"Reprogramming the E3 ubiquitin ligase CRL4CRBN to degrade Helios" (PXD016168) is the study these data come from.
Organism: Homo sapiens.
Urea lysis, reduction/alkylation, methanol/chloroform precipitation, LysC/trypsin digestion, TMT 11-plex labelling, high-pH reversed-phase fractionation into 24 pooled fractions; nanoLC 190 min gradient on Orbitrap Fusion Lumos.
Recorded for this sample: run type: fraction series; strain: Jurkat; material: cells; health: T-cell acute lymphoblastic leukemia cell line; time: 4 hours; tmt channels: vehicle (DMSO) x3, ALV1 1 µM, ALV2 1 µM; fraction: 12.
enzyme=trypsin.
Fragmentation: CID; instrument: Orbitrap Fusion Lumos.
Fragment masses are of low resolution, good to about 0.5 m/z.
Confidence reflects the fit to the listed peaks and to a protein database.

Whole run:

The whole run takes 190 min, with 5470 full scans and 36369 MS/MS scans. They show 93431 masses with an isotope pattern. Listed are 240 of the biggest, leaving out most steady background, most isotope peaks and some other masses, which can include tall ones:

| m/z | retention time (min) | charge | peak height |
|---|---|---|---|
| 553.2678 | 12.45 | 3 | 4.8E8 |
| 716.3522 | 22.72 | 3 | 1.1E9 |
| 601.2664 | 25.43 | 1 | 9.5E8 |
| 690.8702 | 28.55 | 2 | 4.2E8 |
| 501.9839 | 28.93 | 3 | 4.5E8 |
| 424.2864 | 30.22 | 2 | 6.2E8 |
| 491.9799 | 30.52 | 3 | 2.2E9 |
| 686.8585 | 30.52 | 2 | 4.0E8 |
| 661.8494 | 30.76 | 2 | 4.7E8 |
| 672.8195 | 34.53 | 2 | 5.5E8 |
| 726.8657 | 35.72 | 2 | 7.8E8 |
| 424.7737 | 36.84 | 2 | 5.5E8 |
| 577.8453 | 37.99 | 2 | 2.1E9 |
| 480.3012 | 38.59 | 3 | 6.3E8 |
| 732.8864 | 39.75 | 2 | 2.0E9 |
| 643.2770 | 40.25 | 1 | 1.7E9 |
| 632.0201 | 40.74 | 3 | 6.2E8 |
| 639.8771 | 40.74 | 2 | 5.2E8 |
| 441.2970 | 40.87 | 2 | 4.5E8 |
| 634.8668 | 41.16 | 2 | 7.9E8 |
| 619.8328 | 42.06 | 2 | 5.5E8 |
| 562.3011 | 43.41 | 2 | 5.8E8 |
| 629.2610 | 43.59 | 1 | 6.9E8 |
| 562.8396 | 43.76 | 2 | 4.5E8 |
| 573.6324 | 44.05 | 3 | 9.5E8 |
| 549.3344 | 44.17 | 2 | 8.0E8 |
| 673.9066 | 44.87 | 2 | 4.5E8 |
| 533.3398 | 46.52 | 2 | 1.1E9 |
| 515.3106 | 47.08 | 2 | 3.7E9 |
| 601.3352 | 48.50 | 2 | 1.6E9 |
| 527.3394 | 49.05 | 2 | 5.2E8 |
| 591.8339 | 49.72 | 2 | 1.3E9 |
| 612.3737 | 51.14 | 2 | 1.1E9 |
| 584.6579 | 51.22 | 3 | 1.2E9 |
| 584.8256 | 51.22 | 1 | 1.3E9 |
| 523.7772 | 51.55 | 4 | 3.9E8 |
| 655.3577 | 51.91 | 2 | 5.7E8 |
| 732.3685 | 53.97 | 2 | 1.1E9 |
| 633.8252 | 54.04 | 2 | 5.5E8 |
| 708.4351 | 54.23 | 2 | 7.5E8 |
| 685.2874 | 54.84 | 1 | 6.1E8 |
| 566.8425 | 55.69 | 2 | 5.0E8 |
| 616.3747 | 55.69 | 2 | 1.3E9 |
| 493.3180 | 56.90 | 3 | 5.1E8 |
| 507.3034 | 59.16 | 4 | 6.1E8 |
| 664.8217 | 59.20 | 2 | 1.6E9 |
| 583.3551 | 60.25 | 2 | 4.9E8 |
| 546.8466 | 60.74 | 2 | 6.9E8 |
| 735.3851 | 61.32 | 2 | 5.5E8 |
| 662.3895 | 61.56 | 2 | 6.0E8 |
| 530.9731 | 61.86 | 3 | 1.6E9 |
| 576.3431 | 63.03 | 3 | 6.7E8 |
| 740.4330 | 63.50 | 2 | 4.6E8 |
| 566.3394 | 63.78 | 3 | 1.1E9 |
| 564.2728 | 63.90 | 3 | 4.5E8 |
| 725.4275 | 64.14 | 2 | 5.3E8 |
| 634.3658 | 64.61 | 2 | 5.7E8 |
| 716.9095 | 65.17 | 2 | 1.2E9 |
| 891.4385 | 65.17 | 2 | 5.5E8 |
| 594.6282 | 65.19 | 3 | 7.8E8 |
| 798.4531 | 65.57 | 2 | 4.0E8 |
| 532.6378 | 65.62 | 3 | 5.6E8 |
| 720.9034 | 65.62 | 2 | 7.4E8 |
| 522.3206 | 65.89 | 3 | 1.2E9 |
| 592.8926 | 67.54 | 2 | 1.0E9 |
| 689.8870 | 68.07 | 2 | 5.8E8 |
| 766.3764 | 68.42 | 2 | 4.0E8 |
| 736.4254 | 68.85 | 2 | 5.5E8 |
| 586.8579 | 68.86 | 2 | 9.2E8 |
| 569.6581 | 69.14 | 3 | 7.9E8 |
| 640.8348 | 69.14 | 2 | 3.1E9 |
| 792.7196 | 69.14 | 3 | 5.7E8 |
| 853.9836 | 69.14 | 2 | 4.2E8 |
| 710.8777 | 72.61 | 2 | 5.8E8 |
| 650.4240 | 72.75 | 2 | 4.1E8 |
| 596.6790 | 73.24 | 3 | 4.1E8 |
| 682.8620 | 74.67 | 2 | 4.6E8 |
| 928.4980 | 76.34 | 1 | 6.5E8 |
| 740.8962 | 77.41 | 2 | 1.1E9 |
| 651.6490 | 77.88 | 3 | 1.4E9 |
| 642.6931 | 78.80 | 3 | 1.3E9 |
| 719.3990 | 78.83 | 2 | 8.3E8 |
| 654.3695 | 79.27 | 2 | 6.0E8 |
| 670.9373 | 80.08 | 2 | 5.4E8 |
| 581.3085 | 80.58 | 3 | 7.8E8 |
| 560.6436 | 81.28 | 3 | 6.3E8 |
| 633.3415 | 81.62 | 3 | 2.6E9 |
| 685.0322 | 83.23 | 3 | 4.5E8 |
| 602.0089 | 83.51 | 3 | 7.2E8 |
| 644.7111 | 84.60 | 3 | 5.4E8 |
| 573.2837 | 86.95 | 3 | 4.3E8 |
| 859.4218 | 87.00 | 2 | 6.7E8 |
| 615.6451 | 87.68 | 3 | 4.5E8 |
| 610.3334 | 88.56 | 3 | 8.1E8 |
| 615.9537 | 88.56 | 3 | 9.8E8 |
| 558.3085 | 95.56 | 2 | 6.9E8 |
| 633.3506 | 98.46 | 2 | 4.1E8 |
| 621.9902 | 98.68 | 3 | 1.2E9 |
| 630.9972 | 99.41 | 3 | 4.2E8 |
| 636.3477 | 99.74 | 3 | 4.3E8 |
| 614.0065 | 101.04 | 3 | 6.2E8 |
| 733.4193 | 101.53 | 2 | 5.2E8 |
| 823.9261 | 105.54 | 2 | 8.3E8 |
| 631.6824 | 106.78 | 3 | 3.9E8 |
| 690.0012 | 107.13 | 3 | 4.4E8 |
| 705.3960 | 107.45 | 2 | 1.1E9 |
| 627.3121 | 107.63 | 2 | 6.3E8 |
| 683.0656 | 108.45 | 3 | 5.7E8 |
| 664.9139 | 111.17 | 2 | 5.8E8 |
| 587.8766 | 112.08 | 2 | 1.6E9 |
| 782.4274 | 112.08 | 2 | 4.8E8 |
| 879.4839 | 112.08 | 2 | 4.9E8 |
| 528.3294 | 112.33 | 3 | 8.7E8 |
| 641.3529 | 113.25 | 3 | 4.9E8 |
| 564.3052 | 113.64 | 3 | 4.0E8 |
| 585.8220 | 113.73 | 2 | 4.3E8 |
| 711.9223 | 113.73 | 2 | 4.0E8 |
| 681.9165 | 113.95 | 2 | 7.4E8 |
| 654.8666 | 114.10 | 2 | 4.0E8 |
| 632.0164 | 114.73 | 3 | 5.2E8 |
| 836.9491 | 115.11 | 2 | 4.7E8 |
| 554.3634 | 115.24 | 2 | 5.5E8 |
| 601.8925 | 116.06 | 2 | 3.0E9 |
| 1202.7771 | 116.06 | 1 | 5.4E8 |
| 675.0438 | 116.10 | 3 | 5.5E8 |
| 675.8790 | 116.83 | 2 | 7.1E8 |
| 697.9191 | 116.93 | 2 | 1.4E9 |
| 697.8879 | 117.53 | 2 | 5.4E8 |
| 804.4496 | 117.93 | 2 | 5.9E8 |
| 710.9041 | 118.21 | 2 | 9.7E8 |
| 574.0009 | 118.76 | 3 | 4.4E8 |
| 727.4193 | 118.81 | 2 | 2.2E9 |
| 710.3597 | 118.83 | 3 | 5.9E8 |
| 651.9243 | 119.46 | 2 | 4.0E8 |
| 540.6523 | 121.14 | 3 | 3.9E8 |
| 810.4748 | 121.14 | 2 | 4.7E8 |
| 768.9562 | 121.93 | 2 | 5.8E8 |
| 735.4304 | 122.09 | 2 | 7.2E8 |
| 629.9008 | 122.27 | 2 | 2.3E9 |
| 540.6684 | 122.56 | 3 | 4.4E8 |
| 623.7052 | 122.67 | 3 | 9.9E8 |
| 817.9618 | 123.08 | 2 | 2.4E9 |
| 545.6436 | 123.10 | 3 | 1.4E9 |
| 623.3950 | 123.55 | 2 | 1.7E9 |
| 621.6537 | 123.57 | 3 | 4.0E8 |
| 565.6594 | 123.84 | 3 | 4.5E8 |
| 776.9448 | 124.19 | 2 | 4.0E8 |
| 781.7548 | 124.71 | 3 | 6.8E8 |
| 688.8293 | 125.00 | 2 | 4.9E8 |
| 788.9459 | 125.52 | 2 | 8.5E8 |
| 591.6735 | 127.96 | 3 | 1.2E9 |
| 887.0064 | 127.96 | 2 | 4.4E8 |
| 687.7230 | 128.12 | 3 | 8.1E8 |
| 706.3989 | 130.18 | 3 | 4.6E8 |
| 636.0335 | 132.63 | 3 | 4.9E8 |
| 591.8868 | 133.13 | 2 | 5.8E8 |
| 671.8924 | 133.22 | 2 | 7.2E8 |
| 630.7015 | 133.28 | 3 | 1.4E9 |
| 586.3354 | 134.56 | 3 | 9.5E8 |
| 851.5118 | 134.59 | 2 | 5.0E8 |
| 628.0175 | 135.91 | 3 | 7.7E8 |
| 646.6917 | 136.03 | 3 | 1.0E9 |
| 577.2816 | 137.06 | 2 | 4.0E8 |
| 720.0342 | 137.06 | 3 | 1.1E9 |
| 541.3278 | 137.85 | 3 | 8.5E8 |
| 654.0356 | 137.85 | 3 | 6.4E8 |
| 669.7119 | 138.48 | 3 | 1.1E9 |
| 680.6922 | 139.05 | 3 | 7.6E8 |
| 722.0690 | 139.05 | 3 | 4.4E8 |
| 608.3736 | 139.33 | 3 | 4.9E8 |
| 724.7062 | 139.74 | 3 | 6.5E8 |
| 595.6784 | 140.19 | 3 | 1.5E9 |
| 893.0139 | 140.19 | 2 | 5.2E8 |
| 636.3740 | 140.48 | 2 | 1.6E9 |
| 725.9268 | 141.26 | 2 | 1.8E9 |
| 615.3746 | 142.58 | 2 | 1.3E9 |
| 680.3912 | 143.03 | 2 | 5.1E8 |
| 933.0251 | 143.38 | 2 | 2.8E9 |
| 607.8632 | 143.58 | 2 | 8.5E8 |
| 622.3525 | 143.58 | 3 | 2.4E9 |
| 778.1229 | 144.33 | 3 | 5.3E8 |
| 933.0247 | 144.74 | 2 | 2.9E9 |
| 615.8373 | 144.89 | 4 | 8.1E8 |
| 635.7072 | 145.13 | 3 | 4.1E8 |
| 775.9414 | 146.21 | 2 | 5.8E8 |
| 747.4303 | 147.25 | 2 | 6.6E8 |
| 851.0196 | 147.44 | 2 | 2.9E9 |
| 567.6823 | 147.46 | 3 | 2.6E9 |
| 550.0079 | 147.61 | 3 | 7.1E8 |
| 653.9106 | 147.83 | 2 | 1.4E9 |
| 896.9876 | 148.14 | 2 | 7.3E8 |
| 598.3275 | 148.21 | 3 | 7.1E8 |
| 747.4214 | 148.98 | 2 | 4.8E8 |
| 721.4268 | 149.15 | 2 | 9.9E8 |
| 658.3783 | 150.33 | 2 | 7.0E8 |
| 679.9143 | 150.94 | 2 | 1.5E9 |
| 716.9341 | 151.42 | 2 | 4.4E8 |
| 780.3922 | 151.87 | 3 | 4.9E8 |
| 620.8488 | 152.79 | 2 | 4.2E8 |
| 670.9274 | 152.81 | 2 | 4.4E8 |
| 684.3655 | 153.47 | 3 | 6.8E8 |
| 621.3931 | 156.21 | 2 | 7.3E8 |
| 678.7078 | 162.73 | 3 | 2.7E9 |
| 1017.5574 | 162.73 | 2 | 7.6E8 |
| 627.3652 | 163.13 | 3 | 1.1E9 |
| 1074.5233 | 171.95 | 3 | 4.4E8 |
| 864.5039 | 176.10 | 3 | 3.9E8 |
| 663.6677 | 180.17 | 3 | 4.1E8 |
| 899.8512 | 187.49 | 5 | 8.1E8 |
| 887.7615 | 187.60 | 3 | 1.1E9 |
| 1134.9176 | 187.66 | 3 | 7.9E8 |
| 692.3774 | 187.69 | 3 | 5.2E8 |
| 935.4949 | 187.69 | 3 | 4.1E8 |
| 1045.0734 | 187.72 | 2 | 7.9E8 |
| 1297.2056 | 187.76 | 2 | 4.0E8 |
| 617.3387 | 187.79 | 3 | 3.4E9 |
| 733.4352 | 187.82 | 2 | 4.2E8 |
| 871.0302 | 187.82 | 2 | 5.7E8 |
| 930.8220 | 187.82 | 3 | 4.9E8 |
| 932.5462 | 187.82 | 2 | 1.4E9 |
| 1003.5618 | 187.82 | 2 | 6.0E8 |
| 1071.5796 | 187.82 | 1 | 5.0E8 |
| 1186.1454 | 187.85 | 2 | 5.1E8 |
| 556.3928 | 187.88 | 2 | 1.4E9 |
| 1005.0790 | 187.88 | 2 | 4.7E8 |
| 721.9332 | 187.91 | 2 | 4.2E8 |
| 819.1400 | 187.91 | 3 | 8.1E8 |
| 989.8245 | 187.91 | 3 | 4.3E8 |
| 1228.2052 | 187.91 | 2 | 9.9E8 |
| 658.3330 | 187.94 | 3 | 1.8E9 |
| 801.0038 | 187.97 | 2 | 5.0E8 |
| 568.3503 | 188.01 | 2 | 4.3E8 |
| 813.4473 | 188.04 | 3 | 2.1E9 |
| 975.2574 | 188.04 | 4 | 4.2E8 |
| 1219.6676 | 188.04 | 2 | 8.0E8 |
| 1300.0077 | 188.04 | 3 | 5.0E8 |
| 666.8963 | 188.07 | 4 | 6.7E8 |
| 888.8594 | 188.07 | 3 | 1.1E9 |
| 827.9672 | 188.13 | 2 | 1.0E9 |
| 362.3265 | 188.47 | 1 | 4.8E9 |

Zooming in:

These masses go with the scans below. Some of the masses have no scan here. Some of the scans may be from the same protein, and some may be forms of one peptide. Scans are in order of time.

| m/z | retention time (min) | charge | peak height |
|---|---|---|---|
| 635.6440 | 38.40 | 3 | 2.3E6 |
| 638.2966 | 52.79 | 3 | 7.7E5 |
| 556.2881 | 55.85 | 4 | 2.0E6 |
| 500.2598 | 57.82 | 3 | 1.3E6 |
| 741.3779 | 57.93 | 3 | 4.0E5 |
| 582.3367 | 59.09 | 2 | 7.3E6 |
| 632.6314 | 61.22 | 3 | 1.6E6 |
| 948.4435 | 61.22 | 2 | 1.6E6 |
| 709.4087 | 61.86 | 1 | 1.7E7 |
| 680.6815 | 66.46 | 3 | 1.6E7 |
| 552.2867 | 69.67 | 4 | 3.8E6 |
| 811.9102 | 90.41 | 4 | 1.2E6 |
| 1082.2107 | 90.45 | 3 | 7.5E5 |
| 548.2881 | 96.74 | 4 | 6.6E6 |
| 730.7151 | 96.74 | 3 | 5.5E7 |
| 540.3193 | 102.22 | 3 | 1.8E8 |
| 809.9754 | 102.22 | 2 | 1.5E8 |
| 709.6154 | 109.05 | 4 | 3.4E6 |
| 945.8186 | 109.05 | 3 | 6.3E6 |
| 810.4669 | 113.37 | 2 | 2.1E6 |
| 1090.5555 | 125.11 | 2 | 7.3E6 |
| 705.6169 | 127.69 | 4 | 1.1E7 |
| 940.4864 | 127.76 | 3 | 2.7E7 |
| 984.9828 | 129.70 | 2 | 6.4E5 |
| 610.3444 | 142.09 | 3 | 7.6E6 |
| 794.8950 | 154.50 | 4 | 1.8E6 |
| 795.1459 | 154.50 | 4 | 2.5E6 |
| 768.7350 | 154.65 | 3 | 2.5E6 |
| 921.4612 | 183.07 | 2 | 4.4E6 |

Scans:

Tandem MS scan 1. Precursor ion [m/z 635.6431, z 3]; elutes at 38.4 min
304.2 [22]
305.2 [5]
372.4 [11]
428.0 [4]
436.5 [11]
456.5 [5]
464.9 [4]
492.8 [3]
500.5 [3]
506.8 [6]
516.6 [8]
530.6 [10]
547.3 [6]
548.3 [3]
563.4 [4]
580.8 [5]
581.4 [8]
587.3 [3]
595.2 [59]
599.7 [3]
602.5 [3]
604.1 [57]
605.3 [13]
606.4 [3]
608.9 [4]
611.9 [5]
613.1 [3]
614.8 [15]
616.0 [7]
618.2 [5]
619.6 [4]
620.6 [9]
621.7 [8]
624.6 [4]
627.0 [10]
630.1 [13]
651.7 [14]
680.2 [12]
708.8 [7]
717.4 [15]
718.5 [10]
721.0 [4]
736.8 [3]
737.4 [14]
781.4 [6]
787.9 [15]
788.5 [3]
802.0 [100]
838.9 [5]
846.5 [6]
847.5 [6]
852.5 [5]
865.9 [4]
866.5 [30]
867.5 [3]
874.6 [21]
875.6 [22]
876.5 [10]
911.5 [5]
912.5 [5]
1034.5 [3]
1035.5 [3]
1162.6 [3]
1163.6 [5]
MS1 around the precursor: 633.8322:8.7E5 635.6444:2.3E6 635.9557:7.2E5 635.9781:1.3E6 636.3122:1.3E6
Peak annotations: y2 +ER = 304.2 | y5 +GGE = 547.3 | y6 +G = 604.1 | y7 +L = 717.4 | y8 +E = 846.5 | y10 +GM = 1034.5 | y12 +GA = 1162.6 | b4²⁺ = 372.4 | b6²⁺ +GA = 436.5 | b8²⁺ +GM = 530.6 | b9²⁺ +E = 595.2 | b10²⁺ +L = 651.7 | b11²⁺ +G = 680.2 | y6-NH3 = 587.3 | b7-NH3 = 911.5 | parent-H2O³⁺ = 630.1 | y6 isotope = 605.3
Suggested sequence: (+229.16)-MRPEGAGMELGGGEER 99%
Protein: Run domain Beclin-1-interacting and cysteine-rich domain-containing protein (RUBCN, Q92622)

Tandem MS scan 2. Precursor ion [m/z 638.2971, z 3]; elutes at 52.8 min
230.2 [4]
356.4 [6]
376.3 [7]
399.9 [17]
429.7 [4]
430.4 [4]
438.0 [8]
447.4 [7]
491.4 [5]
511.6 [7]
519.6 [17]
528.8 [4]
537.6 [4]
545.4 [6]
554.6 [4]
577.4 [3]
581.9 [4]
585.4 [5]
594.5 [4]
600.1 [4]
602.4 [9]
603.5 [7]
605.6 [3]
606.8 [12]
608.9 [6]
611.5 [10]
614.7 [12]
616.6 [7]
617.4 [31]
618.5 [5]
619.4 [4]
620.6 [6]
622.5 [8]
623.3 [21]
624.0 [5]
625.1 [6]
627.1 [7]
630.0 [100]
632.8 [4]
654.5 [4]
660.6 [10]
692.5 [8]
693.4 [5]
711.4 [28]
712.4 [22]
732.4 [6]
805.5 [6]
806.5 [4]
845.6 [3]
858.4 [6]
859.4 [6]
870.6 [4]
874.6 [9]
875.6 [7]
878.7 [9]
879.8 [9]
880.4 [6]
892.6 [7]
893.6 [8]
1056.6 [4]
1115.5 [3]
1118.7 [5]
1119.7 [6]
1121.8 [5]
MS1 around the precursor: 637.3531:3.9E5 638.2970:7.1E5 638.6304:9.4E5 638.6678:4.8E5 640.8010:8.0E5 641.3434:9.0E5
Peak annotations: y6 = 711.4 | y7 +M(+15.99) = 858.4 | y10²⁺ +ISY = 611.5 | b3 +(+229.16)-YPS = 577.4 | b4 +D = 692.5 | b5 +I = 805.5 | b6 +S = 892.6 | b13²⁺ = 879.8 | b6-H2O = 874.6 | b7-H2O²⁺ = 519.6
Suggested sequence: (+229.16)-YPSDISYM(+15.99)PSYHAH 99%
Protein: Friend leukemia integration 1 transcription factor (FLI1, Q01543)

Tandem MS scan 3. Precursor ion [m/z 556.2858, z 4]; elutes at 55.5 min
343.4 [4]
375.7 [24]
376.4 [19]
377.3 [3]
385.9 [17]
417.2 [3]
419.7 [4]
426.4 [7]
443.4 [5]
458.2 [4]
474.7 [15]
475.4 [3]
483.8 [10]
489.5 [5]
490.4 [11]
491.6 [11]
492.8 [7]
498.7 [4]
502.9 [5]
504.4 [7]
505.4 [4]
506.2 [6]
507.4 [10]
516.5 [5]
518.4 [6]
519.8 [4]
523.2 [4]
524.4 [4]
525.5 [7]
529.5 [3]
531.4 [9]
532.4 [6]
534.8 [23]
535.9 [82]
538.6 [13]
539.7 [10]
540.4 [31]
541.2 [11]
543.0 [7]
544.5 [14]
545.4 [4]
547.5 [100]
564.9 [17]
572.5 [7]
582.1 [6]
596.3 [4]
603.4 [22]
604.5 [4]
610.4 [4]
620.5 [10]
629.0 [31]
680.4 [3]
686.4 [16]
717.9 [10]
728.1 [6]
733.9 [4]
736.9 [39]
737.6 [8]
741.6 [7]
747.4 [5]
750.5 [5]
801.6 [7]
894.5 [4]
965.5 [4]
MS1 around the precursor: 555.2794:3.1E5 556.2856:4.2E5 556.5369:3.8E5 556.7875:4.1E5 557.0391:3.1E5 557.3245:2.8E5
Peak annotations: y1 +K(+229.16) = 376.4 | y2 +I = 489.5 | y5²⁺ +GSH = 385.9 | y7²⁺ +QD = 507.4 | y8²⁺ +D = 564.9 | y9²⁺ +Q = 629.0 | y10²⁺ +D = 686.4 | y11²⁺ +T = 736.9 | y11³⁺ = 491.6 | b1 +(+229.16)-I = 343.4 | b2 +M(+15.99) = 490.4 | b3 +I = 603.4 | b4 +M(+15.99) = 750.5 | b10-H2O²⁺ = 717.9 | y1 isotope = 377.3 | b3 isotope = 604.5
Suggested sequence: (+229.16)-IM(+15.99)IM(+15.99)TDQDQDGSHIK(+229.16) 99%
Protein: DNA topoisomerase 2-beta (TOP2B, Q02880) (or a close relative)

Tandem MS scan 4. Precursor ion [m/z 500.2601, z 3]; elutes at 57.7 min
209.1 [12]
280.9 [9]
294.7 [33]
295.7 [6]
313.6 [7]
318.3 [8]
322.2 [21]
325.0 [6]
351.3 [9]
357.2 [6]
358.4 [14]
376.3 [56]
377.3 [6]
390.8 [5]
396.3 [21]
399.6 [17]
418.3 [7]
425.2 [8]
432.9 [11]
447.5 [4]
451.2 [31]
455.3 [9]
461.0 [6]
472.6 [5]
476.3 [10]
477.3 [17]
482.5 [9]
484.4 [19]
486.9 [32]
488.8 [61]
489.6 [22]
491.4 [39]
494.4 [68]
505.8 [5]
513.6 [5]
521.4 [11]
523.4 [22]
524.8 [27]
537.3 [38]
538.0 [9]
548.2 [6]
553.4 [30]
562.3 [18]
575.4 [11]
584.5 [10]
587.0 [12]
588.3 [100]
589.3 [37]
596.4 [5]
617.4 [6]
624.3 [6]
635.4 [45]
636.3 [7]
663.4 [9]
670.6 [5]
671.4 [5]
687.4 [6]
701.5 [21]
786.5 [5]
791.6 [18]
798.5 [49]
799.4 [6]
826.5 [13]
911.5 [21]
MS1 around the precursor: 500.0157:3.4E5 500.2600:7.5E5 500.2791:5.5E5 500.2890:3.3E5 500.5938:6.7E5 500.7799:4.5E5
Peak annotations: y2 +FR = 322.2 | y3 +E = 451.2 | y4 +H = 588.3 | y4²⁺ = 294.7 | y5 +L = 701.5 | y5²⁺ = 351.3 | y6²⁺ +Y = 432.9 | b2 +(+229.16)-QY = 521.4 | b3 +N = 635.4 | b4 +Y = 798.5 | b4²⁺ = 399.6 | b5 +L = 911.5 | b6²⁺ +H = 524.8 | y8-H2O²⁺ = 562.3 | b3-H2O = 617.4 | b4-H2O²⁺ = 390.8 | parent-H2O³⁺ = 494.4 | b3 isotope = 636.3 | b4 isotope = 799.4
Suggested sequence: (+229.16)-QYNYLHEFR 99%
Protein: Cyclin-dependent kinase inhibitor 3 (CDKN3, Q16667)

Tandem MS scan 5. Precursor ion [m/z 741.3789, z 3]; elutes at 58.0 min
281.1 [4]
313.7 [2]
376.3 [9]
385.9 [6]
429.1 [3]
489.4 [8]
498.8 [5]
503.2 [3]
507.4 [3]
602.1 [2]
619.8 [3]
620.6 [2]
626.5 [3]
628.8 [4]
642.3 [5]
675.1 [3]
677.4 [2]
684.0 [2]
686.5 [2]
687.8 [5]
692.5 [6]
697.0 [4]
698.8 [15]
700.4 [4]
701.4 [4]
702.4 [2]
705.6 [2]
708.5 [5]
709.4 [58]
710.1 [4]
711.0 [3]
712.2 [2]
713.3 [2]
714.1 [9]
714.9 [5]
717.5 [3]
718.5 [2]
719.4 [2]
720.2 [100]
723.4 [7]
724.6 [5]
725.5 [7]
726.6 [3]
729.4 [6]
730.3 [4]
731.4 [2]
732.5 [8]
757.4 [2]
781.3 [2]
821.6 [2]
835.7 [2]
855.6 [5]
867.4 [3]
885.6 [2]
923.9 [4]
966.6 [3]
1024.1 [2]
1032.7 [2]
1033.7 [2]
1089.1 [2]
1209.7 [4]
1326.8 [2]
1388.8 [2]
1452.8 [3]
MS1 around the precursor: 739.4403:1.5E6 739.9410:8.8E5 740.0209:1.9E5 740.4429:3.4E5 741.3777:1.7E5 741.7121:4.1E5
Same neutral mass as scan 3, at another charge, but 3 min later. Shared peaks include scan 3's y1, y2, y5²⁺, y7²⁺, y9²⁺ and y10²⁺.
Peak annotations: y1 +K(+229.16) = 376.3 | y2 +I = 489.4 | y3 +H = 626.5 | y5²⁺ +GS = 385.9 | y7²⁺ +QD = 507.4 | y9²⁺ +QD = 628.8 | y10²⁺ +D = 686.5 | b6 = 966.6 | b8 +QD = 1209.7 | b10 +QD = 1452.8 | b14²⁺ = 923.9 | b4-H2O = 732.5
Suggested sequence: (+229.16)-IM(+15.99)IM(+15.99)TDQDQDGSHIK(+229.16) 90%
Protein: DNA topoisomerase 2-beta (TOP2B, Q02880) (or a close relative)

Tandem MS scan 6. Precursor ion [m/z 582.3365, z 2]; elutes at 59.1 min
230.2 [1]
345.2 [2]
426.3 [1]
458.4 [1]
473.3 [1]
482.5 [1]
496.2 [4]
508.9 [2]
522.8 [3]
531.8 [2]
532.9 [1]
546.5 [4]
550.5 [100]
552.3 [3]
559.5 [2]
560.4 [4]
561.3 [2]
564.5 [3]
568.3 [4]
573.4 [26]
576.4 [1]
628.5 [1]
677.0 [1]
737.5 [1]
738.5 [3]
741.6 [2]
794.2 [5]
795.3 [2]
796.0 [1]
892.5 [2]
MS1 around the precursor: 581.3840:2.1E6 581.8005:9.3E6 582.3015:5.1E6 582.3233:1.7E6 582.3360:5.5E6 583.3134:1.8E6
Peak annotations: parent-H2O²⁺ = 573.4
Suggested sequence: (+229.16)-DIVALM(+15.99)TR 90%
Protein: DNA topoisomerase 2-beta (TOP2B, Q02880)

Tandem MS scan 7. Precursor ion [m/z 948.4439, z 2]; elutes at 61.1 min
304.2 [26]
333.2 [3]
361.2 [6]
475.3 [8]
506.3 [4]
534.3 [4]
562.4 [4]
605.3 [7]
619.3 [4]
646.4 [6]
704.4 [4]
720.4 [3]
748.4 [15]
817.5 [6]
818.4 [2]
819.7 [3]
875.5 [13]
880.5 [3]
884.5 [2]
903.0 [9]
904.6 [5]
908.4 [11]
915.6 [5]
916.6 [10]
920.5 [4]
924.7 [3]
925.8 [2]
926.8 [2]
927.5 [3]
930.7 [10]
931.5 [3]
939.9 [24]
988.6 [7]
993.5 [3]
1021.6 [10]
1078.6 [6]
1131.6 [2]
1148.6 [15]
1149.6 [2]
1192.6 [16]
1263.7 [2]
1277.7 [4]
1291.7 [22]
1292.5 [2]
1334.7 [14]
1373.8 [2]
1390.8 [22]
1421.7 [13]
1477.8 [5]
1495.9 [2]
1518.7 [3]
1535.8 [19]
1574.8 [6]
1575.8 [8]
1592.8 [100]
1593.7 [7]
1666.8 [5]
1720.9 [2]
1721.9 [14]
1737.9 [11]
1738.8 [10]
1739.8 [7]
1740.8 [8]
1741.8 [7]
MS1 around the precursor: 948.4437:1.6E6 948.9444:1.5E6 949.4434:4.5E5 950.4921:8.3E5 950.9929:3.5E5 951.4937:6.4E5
Peak annotations: y2 +ER = 304.2 | y4 +SD = 506.3 | y5 +V = 605.3 | y6 +V = 704.4 | y8 +GN = 875.5 | y9 +L = 988.6 | y10 +C(+57.02) = 1148.6 | y11 +E = 1277.7 | y12 +G = 1334.7 | y13 +S = 1421.7 | y14 +N = 1535.8 | b1 +(+229.16)-M = 361.2 | b2 +N = 475.3 | b3 +S = 562.4 | b4 +G = 619.3 | b5 +E = 748.4 | b6 +C(+57.02) = 908.4 | b7 +L = 1021.6 | b8 +G = 1078.6 | b9 +N = 1192.6 | b10 +V = 1291.7 | b11 +V = 1390.8 | b12 +S = 1477.8 | b13 +D = 1592.8 | b14 +E = 1721.9 | y10-NH3 = 1131.6 | y14-NH3 = 1518.7 | b11-NH3 = 1373.8 | b13-H2O = 1574.8 | b13-NH3 = 1575.8 | a1 = 333.2 | a3 = 534.3 | a5 = 720.4 | a6 = 880.5 | a7 = 993.5 | a10 = 1263.7 | parent-H2O²⁺ = 939.9 | y10 isotope = 1149.6 | b10 isotope = 1292.5 | b13 isotope = 1593.7
Suggested sequence: (+229.16)-MNSGEC(+57.02)LGNVVSDER 99%
Protein: N-acetylglucosamine-1-phosphodiester alpha-N-acetylglucosaminidase (NAGPA, Q9UK23)

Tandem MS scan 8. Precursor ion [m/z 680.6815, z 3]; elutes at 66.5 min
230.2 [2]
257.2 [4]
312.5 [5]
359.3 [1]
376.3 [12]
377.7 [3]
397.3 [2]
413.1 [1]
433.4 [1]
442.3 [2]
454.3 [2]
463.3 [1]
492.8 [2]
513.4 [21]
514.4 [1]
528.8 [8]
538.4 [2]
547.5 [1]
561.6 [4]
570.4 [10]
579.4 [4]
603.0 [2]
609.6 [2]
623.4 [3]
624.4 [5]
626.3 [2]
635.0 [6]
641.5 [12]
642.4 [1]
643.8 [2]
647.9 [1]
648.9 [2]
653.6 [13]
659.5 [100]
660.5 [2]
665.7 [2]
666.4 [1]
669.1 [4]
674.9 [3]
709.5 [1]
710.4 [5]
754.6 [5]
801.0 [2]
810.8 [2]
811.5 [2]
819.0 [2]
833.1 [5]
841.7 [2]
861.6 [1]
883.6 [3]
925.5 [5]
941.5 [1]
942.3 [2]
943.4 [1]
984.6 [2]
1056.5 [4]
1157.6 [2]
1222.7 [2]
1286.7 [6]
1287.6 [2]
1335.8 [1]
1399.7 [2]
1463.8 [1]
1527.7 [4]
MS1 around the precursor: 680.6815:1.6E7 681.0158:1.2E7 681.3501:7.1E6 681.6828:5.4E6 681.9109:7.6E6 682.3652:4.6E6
Peak annotations: y1 +K(+229.16) = 376.3 | y2 +H = 513.4 | y2²⁺ = 257.2 | y3 +Q = 641.5 | y4 +I = 754.6 | y5 +E = 883.6 | y6 +T = 984.6 | y12²⁺ = 841.7 | y12³⁺ = 561.6 | b4 = 710.4 | b5 +T = 811.5 | b6 +N = 925.5 | b7 +M = 1056.5 | b7²⁺ = 528.8 | b8 +T = 1157.6 | b8²⁺ = 579.4 | b9 +E = 1286.7 | b10 +I = 1399.7 | b11 +Q = 1527.7 | y3-H2O = 623.4 | y3-NH3 = 624.4 | b6-H2O²⁺ = 454.3 | b8-H2O²⁺ = 570.4 | b9-H2O²⁺ = 635.0 | parent-H2O³⁺ = 674.9 | y2 isotope = 514.4 | y3 isotope = 642.4 | b9 isotope = 1287.6
Suggested sequence: (+229.16)-EM(+15.99)GFTNMTEIQHK(+229.16) 99%
Protein: ATP-dependent RNA helicase DDX18 (DDX18, Q9NVP1)

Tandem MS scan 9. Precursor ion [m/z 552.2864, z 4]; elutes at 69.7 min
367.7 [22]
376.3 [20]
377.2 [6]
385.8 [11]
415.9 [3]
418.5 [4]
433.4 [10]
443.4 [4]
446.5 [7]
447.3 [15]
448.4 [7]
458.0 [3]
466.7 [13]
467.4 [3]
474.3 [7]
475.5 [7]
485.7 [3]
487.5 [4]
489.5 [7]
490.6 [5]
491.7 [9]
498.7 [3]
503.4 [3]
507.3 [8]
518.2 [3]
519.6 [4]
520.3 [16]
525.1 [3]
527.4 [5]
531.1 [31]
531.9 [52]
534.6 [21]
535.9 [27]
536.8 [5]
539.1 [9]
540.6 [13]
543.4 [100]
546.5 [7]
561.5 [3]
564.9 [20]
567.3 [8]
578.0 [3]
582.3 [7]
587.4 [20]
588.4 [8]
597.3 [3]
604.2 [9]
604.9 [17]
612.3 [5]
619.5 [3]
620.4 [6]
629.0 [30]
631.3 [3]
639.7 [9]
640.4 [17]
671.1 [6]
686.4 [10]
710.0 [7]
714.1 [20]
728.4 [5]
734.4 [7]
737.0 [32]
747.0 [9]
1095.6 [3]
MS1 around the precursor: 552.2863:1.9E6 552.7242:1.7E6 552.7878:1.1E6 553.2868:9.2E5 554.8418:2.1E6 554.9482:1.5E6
Compared with scan 3, the neutral mass is about 16.00 Da lighter. The peaks in common include that scan's y2, y5²⁺, y7²⁺, y8²⁺, y9²⁺, y10²⁺, y11²⁺ and y11³⁺. Shifted by that mass: scan 3's b2 to 474.3, b3 to 587.4, b4 to 734.4.
Peak annotations: y1 +K(+229.16) = 376.3 | y2 +I = 489.5 | y5²⁺ +GSH = 385.8 | y7²⁺ +QD = 507.3 | y8²⁺ +D = 564.9 | y9²⁺ +Q = 629.0 | y10²⁺ +D = 686.4 | y11²⁺ +T = 737.0 | y11³⁺ = 491.7 | y12³⁺ +M(+15.99) = 540.6 | b2 +(+229.16)-IM = 474.3 | b3 +I = 587.4 | b4 +M(+15.99) = 734.4 | b4²⁺ = 367.7 | b8²⁺ = 597.3 | b7-H2O²⁺ = 531.1 | y1 isotope = 377.2 | b3 isotope = 588.4
Suggested sequence: (+229.16)-IMIM(+15.99)TDQDQDGSHIK(+229.16) 95%
Protein: DNA topoisomerase 2-beta (TOP2B, Q02880) (or a close relative)

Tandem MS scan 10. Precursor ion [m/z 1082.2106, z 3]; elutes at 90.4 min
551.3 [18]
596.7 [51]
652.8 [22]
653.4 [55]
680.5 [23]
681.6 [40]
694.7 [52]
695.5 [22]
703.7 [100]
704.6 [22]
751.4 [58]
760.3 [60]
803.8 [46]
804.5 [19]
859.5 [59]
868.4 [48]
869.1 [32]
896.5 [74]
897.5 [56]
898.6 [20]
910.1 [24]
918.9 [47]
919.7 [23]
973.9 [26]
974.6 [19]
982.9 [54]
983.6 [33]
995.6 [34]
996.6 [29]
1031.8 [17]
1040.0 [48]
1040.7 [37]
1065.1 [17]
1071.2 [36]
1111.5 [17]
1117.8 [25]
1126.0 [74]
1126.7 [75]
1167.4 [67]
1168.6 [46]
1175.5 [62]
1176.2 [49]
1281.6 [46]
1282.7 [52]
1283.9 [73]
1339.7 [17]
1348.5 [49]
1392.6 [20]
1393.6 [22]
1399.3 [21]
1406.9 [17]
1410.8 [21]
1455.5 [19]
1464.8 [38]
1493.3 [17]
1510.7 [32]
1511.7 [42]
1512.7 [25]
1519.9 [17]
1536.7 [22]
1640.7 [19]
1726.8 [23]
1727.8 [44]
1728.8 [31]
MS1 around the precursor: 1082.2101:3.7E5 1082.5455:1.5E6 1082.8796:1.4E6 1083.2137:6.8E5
Peak annotations: y5 = 551.3 | y6 +E = 680.5 | y8 +SE = 896.5 | y9 +V = 995.6 | y11 +GD = 1167.4 | y12 +N = 1281.6 | y14 +TQ = 1510.7 | y16 +SE = 1726.8 | b7²⁺ = 596.7 | b9²⁺ +LT = 703.7 | b10²⁺ +L = 760.3 | b11²⁺ +S = 803.8 | b13²⁺ +ET = 918.9 | b14²⁺ +Q = 982.9 | b15²⁺ +N = 1040.0 | b17²⁺ +GD = 1126.0 | b18²⁺ +V = 1175.5 | y13-NH3 = 1392.6 | y11 isotope = 1168.6 | y13-NH3 isotope = 1393.6
Suggested sequence: (+229.16)-K(+229.16)FQGASNLTLSETQNGDVSEETMGSR 99%
Protein: ATP-dependent RNA helicase DDX18 (DDX18, Q9NVP1)

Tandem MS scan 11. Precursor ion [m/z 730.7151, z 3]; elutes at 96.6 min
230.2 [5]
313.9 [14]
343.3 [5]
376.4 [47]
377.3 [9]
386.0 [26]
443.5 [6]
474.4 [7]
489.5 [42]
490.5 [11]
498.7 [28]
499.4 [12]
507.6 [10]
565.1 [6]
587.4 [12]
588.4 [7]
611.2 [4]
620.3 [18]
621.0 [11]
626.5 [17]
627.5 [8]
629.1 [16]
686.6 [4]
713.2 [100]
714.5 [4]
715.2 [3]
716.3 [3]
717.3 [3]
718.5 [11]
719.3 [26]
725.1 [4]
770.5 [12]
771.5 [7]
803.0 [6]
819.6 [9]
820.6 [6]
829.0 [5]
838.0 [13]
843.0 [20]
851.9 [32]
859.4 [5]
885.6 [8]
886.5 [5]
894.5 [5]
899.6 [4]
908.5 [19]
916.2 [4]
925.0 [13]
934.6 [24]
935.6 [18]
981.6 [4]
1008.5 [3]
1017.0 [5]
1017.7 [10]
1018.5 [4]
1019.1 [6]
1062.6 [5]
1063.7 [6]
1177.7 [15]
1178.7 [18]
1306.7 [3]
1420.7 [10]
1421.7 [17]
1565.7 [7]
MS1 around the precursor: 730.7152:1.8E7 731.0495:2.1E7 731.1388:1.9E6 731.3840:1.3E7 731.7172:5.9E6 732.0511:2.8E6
Relative to scan 9, this peptide measures about 15.99 Da lighter. Shared peaks include that scan's b3, y1, y2, y5²⁺, y7²⁺, y8²⁺, y9²⁺ and y10²⁺. Moved by the same mass: scan 9's b4 to 718.5.
Peak annotations: y1 +K(+229.16) = 376.4 | y2 +I = 489.5 | y3 +H = 626.5 | y3²⁺ = 313.9 | y5 +GS = 770.5 | y5²⁺ = 386.0 | y6 +D = 885.6 | y6²⁺ = 443.5 | y7²⁺ +Q = 507.6 | y8²⁺ +D = 565.1 | y9²⁺ +Q = 629.1 | y10²⁺ +D = 686.6 | b1 +(+229.16)-I = 343.3 | b2 +M = 474.4 | b3 +I = 587.4 | b4 +M = 718.5 | b5 +T = 819.6 | b6 +D = 934.6 | b7 +Q = 1062.6 | b8 +D = 1177.7 | b10 +QD = 1420.7 | y1 isotope = 377.3 | y2 isotope = 490.5 | y3 isotope = 627.5 | y5 isotope = 771.5 | y6 isotope = 886.5 | b6 isotope = 935.6
Suggested sequence: (+229.16)-IMIMTDQDQDGSHIK(+229.16) 99%
Protein: DNA topoisomerase 2-beta (TOP2B, Q02880) (or a close relative)

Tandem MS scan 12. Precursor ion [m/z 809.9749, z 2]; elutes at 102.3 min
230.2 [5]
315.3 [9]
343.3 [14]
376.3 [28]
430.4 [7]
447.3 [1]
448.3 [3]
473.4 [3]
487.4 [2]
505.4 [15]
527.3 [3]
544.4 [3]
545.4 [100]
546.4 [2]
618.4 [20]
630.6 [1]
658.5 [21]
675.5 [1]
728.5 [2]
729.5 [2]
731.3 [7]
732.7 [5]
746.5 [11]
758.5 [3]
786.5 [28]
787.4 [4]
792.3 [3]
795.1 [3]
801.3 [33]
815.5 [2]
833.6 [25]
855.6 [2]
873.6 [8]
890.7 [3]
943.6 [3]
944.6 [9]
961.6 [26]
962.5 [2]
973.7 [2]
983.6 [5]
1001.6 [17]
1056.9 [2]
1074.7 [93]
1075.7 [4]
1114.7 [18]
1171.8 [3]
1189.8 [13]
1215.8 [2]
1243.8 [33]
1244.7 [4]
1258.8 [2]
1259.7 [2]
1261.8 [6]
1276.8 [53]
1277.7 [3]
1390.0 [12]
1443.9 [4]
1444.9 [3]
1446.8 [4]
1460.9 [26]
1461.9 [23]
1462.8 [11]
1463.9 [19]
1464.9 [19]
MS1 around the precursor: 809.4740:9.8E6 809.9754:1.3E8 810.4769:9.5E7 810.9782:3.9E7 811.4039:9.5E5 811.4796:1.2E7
Peak annotations: y1 +K(+229.16) = 376.3 | y2 +E = 505.4 | y3 +L = 618.4 | y4 +Q = 746.5 | y5 +S = 833.6 | y6 +Q = 961.6 | y7 +I = 1074.7 | y8 +D = 1189.8 | y9 +S = 1276.8 | b1 +(+229.16)-I = 343.3 | b2 +S = 430.4 | b3 +D = 545.4 | b4 +I = 658.5 | b5 +Q = 786.5 | b6 +S = 873.6 | b7 +Q = 1001.6 | b8 +L = 1114.7 | b9 +E = 1243.8 | y2-H2O = 487.4 | y4-H2O = 728.5 | y5-H2O = 815.5 | y6-H2O = 943.6 | y6-NH3 = 944.6 | y8-H2O = 1171.8 | y9-H2O = 1258.8 | b3-H2O = 527.3 | b6-H2O = 855.6 | b7-H2O = 983.6 | a1 = 315.3 | a5 = 758.5 | parent-H2O²⁺ = 801.3 | b3 isotope = 546.4 | b5 isotope = 787.4 | y6 isotope = 962.5 | y7 isotope = 1075.7 | b9 isotope = 1244.7 | y9 isotope = 1277.7
Suggested sequence: (+229.16)-ISDIQSQLEK(+229.16) 99%
Protein: ATP-dependent RNA helicase DDX18 (DDX18, Q9NVP1)

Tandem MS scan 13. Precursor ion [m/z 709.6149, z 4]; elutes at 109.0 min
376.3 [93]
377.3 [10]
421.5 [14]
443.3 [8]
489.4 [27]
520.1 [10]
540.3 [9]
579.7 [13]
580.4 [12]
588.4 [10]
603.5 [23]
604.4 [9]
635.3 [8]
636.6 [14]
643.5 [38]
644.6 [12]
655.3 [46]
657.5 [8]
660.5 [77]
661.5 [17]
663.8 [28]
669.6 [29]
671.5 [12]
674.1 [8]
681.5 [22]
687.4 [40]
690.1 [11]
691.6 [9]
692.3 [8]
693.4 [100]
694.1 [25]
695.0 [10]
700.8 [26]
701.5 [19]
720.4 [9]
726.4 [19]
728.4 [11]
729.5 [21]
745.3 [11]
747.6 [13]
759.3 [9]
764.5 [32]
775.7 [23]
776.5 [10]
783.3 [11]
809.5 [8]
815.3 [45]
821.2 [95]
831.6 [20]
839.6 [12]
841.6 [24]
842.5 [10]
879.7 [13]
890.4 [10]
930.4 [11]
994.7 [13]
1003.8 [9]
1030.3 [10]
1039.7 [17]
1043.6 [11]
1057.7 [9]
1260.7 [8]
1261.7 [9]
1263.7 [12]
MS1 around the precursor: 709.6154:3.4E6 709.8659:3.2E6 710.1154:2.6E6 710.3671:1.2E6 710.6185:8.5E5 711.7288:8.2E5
Peak annotations: y1 +K(+229.16) = 376.3 | y2 +I = 489.4 | y3 +N = 603.5 | y4 +G = 660.5 | y11²⁺ = 690.1 | y13²⁺ +NG = 775.7 | y14²⁺ +Q = 839.6 | b4 = 671.5 | b5 +G = 728.4 | b6 +L = 841.6 | b8 +SE = 1057.7 | b11²⁺ +TQN = 700.8 | b12²⁺ +G = 729.5 | b14²⁺ +GM(+15.99) = 831.6 | b17²⁺ +SQE = 1003.8 | b17-H2O²⁺ = 994.7 | y1 isotope = 377.3 | y3 isotope = 604.4 | y4 isotope = 661.5 | b6 isotope = 842.5
Suggested sequence: (+229.16)-PMNVGLSETQNGGM(+15.99)SQEAVGNIK(+229.16) 99%
Protein: ATP-dependent RNA helicase DDX18 (DDX18, Q9NVP1)

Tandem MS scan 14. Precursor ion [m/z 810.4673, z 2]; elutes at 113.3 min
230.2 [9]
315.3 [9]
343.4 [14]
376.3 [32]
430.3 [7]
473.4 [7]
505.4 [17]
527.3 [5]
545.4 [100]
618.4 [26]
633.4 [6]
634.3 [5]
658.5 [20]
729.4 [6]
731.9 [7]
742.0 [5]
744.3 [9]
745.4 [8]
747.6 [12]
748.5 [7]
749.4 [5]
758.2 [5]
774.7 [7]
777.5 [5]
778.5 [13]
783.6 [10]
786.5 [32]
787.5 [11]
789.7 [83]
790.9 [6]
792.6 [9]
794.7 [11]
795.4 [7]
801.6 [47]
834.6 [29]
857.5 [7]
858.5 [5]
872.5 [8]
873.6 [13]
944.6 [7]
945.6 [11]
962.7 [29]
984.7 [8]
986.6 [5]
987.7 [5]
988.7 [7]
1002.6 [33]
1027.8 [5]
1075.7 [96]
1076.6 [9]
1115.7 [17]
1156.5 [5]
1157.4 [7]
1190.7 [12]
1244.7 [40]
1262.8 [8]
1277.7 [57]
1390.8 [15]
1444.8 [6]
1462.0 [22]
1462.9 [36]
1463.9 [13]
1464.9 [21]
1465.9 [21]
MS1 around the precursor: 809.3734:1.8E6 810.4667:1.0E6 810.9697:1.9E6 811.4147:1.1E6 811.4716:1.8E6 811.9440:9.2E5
Compared with scan 12, this peptide measures about 0.98 Da heavier. Shared peaks include that scan's b2, b3, b4, b5, b6, y1, y2 and y3.
Peak annotations: y1 +K(+229.16) = 376.3 | y2 +E = 505.4 | y3 +L = 618.4 | y4 +Q(+0.98) = 747.6 | y5 +S = 834.6 | y6 +Q = 962.7 | y7 +I = 1075.7 | y8 +D = 1190.7 | y9 +S = 1277.7 | b1 +(+229.16)-I = 343.4 | b2 +S = 430.3 | b3 +D = 545.4 | b4 +I = 658.5 | b5 +Q = 786.5 | b6 +S = 873.6 | b7 +Q(+0.98) = 1002.6 | b8 +L = 1115.7 | b9 +E = 1244.7 | y4-H2O = 729.4 | y6-H2O = 944.6 | y6-NH3 = 945.6 | b3-H2O = 527.3 | b7-H2O = 984.7 | a1 = 315.3 | parent-H2O²⁺ = 801.6 | y4 isotope = 748.5 | b5 isotope = 787.5 | y7 isotope = 1076.6
Suggested sequence: (+229.16)-ISDIQSQ(+0.98)LEK(+229.16) 99%
Protein: ATP-dependent RNA helicase DDX18 (DDX18, Q9NVP1)

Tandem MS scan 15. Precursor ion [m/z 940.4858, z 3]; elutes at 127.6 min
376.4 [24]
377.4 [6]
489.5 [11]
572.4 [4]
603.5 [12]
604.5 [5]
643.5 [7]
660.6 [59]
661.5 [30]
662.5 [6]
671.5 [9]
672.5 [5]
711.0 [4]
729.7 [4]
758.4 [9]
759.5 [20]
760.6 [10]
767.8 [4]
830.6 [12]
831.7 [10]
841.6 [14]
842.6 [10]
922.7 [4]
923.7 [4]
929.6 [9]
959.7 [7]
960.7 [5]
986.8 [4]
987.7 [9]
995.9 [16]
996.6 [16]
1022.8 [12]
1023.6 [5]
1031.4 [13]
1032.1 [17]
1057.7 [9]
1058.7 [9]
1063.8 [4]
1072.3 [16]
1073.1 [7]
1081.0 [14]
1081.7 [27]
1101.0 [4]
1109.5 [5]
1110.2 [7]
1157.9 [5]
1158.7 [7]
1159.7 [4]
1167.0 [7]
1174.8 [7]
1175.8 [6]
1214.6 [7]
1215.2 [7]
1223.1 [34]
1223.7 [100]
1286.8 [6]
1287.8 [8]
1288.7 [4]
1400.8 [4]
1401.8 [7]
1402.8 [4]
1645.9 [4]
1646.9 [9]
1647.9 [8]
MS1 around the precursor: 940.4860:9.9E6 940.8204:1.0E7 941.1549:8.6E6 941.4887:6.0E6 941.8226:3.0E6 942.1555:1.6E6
Compared with scan 13, the neutral mass is about 15.99 Da lighter. The peaks in common include scan 13's b4, b6, b8, b12²⁺, y1, y2, y3 and y4. Moved by the same mass, divided by the ion's charge: that scan's b17²⁺ to 995.9.
Peak annotations: y1 +K(+229.16) = 376.4 | y2 +I = 489.5 | y3 +N = 603.5 | y4 +G = 660.6 | y5 +V = 759.5 | y6 +A = 830.6 | y7 +E = 959.7 | y9 +SQ = 1174.8 | b3 +(+229.16)-PMN = 572.4 | b4 +V = 671.5 | b6 +GL = 841.6 | b8 +SE = 1057.7 | b9 +T = 1158.7 | b10 +Q = 1286.8 | b11 +N = 1400.8 | b12²⁺ +G = 729.7 | b14 +GM = 1645.9 | b17²⁺ +SQE = 995.9 | b18²⁺ +A = 1031.4 | b19²⁺ +V = 1081.0 | y10-H2O = 1287.8 | y12-H2O = 1401.8 | b13²⁺ or y13-H2O²⁺ = 758.4 | y1 isotope = 377.4 | y3 isotope = 604.5 | y4 isotope = 661.5 | b4 isotope = 672.5 | y5 isotope = 760.6 | y7 isotope = 960.7 | b9 isotope = 1159.7 | y9 isotope = 1175.8
Suggested sequence: (+229.16)-PMNVGLSETQNGGMSQEAVGNIK(+229.16) 99%
Protein: ATP-dependent RNA helicase DDX18 (DDX18, Q9NVP1)

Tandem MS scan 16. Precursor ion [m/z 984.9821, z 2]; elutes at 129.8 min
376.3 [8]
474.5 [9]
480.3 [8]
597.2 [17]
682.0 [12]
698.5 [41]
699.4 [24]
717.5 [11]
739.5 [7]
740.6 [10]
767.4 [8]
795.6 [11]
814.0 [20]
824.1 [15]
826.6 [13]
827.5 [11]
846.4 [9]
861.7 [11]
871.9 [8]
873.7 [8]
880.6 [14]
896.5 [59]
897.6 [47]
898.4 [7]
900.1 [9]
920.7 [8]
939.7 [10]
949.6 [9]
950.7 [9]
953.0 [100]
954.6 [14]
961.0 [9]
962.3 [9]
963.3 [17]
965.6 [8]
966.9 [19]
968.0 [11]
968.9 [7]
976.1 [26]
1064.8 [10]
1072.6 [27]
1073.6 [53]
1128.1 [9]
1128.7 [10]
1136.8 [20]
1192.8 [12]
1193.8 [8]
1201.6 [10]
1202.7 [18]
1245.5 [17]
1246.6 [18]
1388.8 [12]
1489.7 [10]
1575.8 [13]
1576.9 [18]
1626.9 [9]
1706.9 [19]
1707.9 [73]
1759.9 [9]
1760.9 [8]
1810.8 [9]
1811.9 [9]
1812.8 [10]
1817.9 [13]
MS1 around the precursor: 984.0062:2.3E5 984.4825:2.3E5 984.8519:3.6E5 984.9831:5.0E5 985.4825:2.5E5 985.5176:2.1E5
Peak annotations: no ion series assigned
Suggested sequence: not identified

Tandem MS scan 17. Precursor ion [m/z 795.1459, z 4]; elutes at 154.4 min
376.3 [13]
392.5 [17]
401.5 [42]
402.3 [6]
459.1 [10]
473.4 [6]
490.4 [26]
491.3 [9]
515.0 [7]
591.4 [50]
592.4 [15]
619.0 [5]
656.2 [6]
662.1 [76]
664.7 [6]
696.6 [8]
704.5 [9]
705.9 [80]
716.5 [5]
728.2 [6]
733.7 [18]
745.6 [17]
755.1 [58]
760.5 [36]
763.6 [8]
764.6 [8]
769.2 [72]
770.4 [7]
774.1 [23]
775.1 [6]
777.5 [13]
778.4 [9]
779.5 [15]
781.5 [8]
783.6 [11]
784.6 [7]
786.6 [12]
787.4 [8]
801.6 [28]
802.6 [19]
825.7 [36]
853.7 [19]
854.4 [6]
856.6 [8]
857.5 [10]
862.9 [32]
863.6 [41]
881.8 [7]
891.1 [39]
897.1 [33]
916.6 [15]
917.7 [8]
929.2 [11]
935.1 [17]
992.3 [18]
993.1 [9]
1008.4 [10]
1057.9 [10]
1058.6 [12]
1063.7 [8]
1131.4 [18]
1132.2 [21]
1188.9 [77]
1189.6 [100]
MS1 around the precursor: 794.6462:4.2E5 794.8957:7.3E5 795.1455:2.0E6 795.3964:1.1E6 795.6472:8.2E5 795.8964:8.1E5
Peak annotations: y1 +K(+229.16) = 376.3 | y2 +N = 490.4 | y3 +T = 591.4 | y4 +L = 704.5 | y5 +P = 801.6 | y5²⁺ = 401.5 | y6 +D = 916.6 | y6²⁺ = 459.1 | y7 +F = 1063.7 | y10²⁺ +MEM = 728.2 | y13²⁺ +LGS = 856.6 | b8²⁺ = 515.0 | b12²⁺ = 733.7 | b17²⁺ = 992.3 | b18²⁺ +M = 1057.9 | b19²⁺ +F = 1131.4 | b20²⁺ +D = 1188.9 | b22³⁺ +PL = 862.9 | y2-NH3 = 473.4 | y5-H2O = 783.6 | y2 isotope = 491.3 | y3 isotope = 592.4 | y5 isotope = 802.6 | y6 isotope = 917.7
Suggested sequence: (+229.16)-VYAVGGHDGNEHLGSMEMFDPLTNK(+229.16) via the M+1 peak 90%; (+229.16)-VYAVGGHDGN(+0.98)EHLGSMEMFDPLTNK(+229.16) 5%
The 1 Da shift has two readings: isotope or deamidation.
Protein: Kelch-like protein 8 (KLHL8, Q9P2G9)

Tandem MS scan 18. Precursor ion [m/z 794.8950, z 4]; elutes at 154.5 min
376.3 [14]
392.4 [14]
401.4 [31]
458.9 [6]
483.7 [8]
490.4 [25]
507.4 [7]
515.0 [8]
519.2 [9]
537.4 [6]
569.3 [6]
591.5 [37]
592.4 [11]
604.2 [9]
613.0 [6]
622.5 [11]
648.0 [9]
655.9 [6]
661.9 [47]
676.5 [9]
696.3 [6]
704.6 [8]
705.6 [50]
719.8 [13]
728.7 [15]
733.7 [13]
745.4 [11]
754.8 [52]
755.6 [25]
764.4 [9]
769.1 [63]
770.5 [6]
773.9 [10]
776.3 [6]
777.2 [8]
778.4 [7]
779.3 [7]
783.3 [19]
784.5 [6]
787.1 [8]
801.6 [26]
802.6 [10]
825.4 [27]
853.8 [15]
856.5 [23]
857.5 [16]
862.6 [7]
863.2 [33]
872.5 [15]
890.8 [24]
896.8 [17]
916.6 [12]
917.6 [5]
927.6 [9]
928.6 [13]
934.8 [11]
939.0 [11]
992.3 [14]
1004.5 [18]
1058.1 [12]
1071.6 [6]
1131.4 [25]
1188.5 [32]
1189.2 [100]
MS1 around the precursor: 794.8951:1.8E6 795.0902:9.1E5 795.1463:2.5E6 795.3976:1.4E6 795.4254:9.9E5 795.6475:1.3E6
Peak annotations: y1 +K(+229.16) = 376.3 | y2 +N = 490.4 | y3 +T = 591.5 | y4 +L = 704.6 | y5 +P = 801.6 | y5²⁺ = 401.4 | y6 +D = 916.6 | y6²⁺ = 458.9 | y13²⁺ = 856.5 | y22³⁺ = 872.5 | b8²⁺ = 515.0 | b12²⁺ = 733.7 | b16²⁺ = 927.6 | b17²⁺ +E = 992.3 | b17³⁺ = 661.9 | b18³⁺ +M = 705.6 | b19²⁺ +F = 1131.4 | b19³⁺ = 754.8 | b20²⁺ +D = 1188.5 | b21³⁺ +P = 825.4 | b22³⁺ +L = 863.2 | b23³⁺ +T = 896.8 | b24³⁺ +N = 934.8 | y5-NH3 = 784.5 | y3 isotope = 592.4 | y5 isotope = 802.6 | y6 isotope = 917.6
Suggested sequence: (+229.16)-VYAVGGHDGNEHLGSMEMFDPLTNK(+229.16) 99%
Protein: Kelch-like protein 8 (KLHL8, Q9P2G9)

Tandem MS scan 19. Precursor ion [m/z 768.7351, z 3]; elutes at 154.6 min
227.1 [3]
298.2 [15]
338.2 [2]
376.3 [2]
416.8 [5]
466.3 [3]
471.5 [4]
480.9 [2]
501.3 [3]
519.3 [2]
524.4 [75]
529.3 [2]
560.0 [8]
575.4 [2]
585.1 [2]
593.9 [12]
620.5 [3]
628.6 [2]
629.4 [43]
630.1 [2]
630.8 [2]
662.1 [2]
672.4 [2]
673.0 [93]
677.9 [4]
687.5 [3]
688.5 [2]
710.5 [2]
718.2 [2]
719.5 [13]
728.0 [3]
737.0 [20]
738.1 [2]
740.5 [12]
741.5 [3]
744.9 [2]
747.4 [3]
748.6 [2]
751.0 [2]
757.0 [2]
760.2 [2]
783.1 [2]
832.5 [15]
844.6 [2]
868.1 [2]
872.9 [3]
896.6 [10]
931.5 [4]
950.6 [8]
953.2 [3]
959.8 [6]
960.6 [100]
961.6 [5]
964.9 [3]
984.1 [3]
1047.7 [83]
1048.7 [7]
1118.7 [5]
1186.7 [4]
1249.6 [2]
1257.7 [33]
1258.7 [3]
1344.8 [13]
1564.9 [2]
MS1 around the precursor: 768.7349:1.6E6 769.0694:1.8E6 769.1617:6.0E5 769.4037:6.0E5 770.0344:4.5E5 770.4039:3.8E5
Peak annotations: y2 +YR = 338.2 | y3 +Y = 501.3 | y6 +PAA = 740.5 | y8 +PL = 950.6 | y9 +P = 1047.7 | y9²⁺ = 524.4 | y10 +A = 1118.7 | y10²⁺ = 560.0 | y12 +PE = 1344.8 | y12²⁺ = 673.0 | y13²⁺ +Q = 737.0 | b3 +(+229.16)-MVD = 575.4 | b5 +SG = 719.5 | b6 +I = 832.5 | b7 +Q = 960.6 | b9 +PE = 1186.7 | b9²⁺ = 593.9 | b10 +A = 1257.7 | b10²⁺ = 629.4 | b11²⁺ +P = 677.9 | b13 +PL = 1564.9 | b17²⁺ = 984.1 | y13-H2O²⁺ = 728.0 | b9-H2O²⁺ = 585.1 | b10-H2O²⁺ = 620.5 | y6 isotope = 741.5 | b7 isotope = 961.6 | y9 isotope = 1048.7 | b10 isotope = 1258.7
Suggested sequence: (+229.16)-MVDSGIQPEAPPLPAAYYR 99%
Protein: Bromodomain and PHD finger-containing protein 3 (BRPF3, Q9ULD4)

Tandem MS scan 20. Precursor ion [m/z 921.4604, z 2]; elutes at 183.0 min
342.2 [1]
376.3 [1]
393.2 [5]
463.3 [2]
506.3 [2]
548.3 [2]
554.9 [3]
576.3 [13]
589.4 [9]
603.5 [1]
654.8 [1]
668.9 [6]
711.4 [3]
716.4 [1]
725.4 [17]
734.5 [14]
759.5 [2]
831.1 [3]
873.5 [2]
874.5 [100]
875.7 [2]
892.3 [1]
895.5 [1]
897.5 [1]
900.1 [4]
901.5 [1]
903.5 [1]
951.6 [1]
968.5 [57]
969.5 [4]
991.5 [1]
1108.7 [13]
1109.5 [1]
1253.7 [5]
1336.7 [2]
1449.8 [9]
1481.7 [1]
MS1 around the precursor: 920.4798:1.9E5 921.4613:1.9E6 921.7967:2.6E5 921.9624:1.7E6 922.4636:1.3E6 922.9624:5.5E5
Peak annotations: y3 +PNY = 393.2 | y4 +L = 506.3 | y6 +PM = 734.5 | y8 +PH = 968.5 | y11 +GLD = 1253.7 | b3 +(+229.16)-MLD = 589.4 | b5 +GL = 759.5 | b6 +D = 874.5 | b8 +PH = 1108.7 | b8²⁺ = 554.9 | b10 +PM = 1336.7 | b10²⁺ = 668.9 | b11 +L = 1449.8 | b11²⁺ = 725.4 | b13²⁺ +PN = 831.1 | y6-H2O = 716.4 | b6 isotope = 875.7 | y8 isotope = 969.5 | b8 isotope = 1109.5
Suggested sequence: (+229.16)-MLDGLDPHPMLPNY 99%
Protein: DNA topoisomerase 2-beta (TOP2B, Q02880)

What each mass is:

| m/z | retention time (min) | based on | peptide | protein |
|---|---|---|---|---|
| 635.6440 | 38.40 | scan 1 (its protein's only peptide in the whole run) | (+229.16)-MRPEGAGMELGGGEER | RUBCN (rests on one peptide) |
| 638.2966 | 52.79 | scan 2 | (+229.16)-YPSDISYM(+15.99)PSYHAH | FLI1 |
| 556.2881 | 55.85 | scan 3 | (+229.16)-IM(+15.99)IM(+15.99)TDQDQDGSHIK(+229.16) | TOP2B (or a close relative) |
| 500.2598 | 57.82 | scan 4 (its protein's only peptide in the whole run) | (+229.16)-QYNYLHEFR | CDKN3 (rests on one peptide) |
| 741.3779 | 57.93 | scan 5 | (+229.16)-IM(+15.99)IM(+15.99)TDQDQDGSHIK(+229.16) | TOP2B (or a close relative) |
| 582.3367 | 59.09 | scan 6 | (+229.16)-DIVALM(+15.99)TR | TOP2B |
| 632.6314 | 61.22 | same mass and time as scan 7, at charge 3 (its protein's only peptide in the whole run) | (+229.16)-MNSGEC(+57.02)LGNVVSDER | NAGPA (rests on one peptide) |
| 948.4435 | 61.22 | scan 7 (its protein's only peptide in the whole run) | (+229.16)-MNSGEC(+57.02)LGNVVSDER | NAGPA (rests on one peptide) |
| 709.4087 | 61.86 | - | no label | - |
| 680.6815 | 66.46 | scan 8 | (+229.16)-EM(+15.99)GFTNMTEIQHK(+229.16) | DDX18 |
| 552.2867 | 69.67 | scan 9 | (+229.16)-IMIM(+15.99)TDQDQDGSHIK(+229.16) | TOP2B (or a close relative) |
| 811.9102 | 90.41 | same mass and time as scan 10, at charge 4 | (+229.16)-K(+229.16)FQGASNLTLSETQNGDVSEETMGSR | DDX18 |
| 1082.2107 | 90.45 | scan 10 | (+229.16)-K(+229.16)FQGASNLTLSETQNGDVSEETMGSR | DDX18 |
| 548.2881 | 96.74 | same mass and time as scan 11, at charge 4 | (+229.16)-IMIMTDQDQDGSHIK(+229.16) | TOP2B (or a close relative) |
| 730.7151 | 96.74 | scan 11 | (+229.16)-IMIMTDQDQDGSHIK(+229.16) | TOP2B (or a close relative) |
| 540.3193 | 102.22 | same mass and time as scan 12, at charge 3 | (+229.16)-ISDIQSQLEK(+229.16) | DDX18 |
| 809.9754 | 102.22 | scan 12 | (+229.16)-ISDIQSQLEK(+229.16) | DDX18 |
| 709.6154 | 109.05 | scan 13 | (+229.16)-PMNVGLSETQNGGM(+15.99)SQEAVGNIK(+229.16) | DDX18 |
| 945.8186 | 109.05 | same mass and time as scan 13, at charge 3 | (+229.16)-PMNVGLSETQNGGM(+15.99)SQEAVGNIK(+229.16) | DDX18 |
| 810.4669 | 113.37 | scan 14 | (+229.16)-ISDIQSQ(+0.98)LEK(+229.16) | DDX18 |
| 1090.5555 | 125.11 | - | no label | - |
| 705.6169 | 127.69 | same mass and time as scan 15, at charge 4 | (+229.16)-PMNVGLSETQNGGMSQEAVGNIK(+229.16) | DDX18 |
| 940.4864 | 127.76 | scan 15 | (+229.16)-PMNVGLSETQNGGMSQEAVGNIK(+229.16) | DDX18 |
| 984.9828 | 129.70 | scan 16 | no label | - |
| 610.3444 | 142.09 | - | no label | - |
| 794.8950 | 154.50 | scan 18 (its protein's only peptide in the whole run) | (+229.16)-VYAVGGHDGNEHLGSMEMFDPLTNK(+229.16) | KLHL8 (rests on one peptide) |
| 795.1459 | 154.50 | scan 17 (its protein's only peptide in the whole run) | (+229.16)-VYAVGGHDGNEHLGSMEMFDPLTNK(+229.16) via the M+1 peak | KLHL8 (rests on one peptide) |
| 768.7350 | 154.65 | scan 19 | (+229.16)-MVDSGIQPEAPPLPAAYYR | BRPF3 |
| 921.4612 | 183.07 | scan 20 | (+229.16)-MLDGLDPHPMLPNY | TOP2B |

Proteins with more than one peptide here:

- Scans 3, 5, 6, 9, 11 and 20: 3 peptides of DNA topoisomerase 2-beta (TOP2B, Q02880). These scans cover residues 255-262, 557-571 and 900-913 of its 1626 residues. 1 of the peptides could also come from a close relative.
- Scans 8, 10, 12, 13, 14 and 15: 4 peptides of ATP-dependent RNA helicase DDX18 (DDX18, Q9NVP1). These scans cover residues 26-51, 60-82, 196-208 and 558-567 of its 670 residues.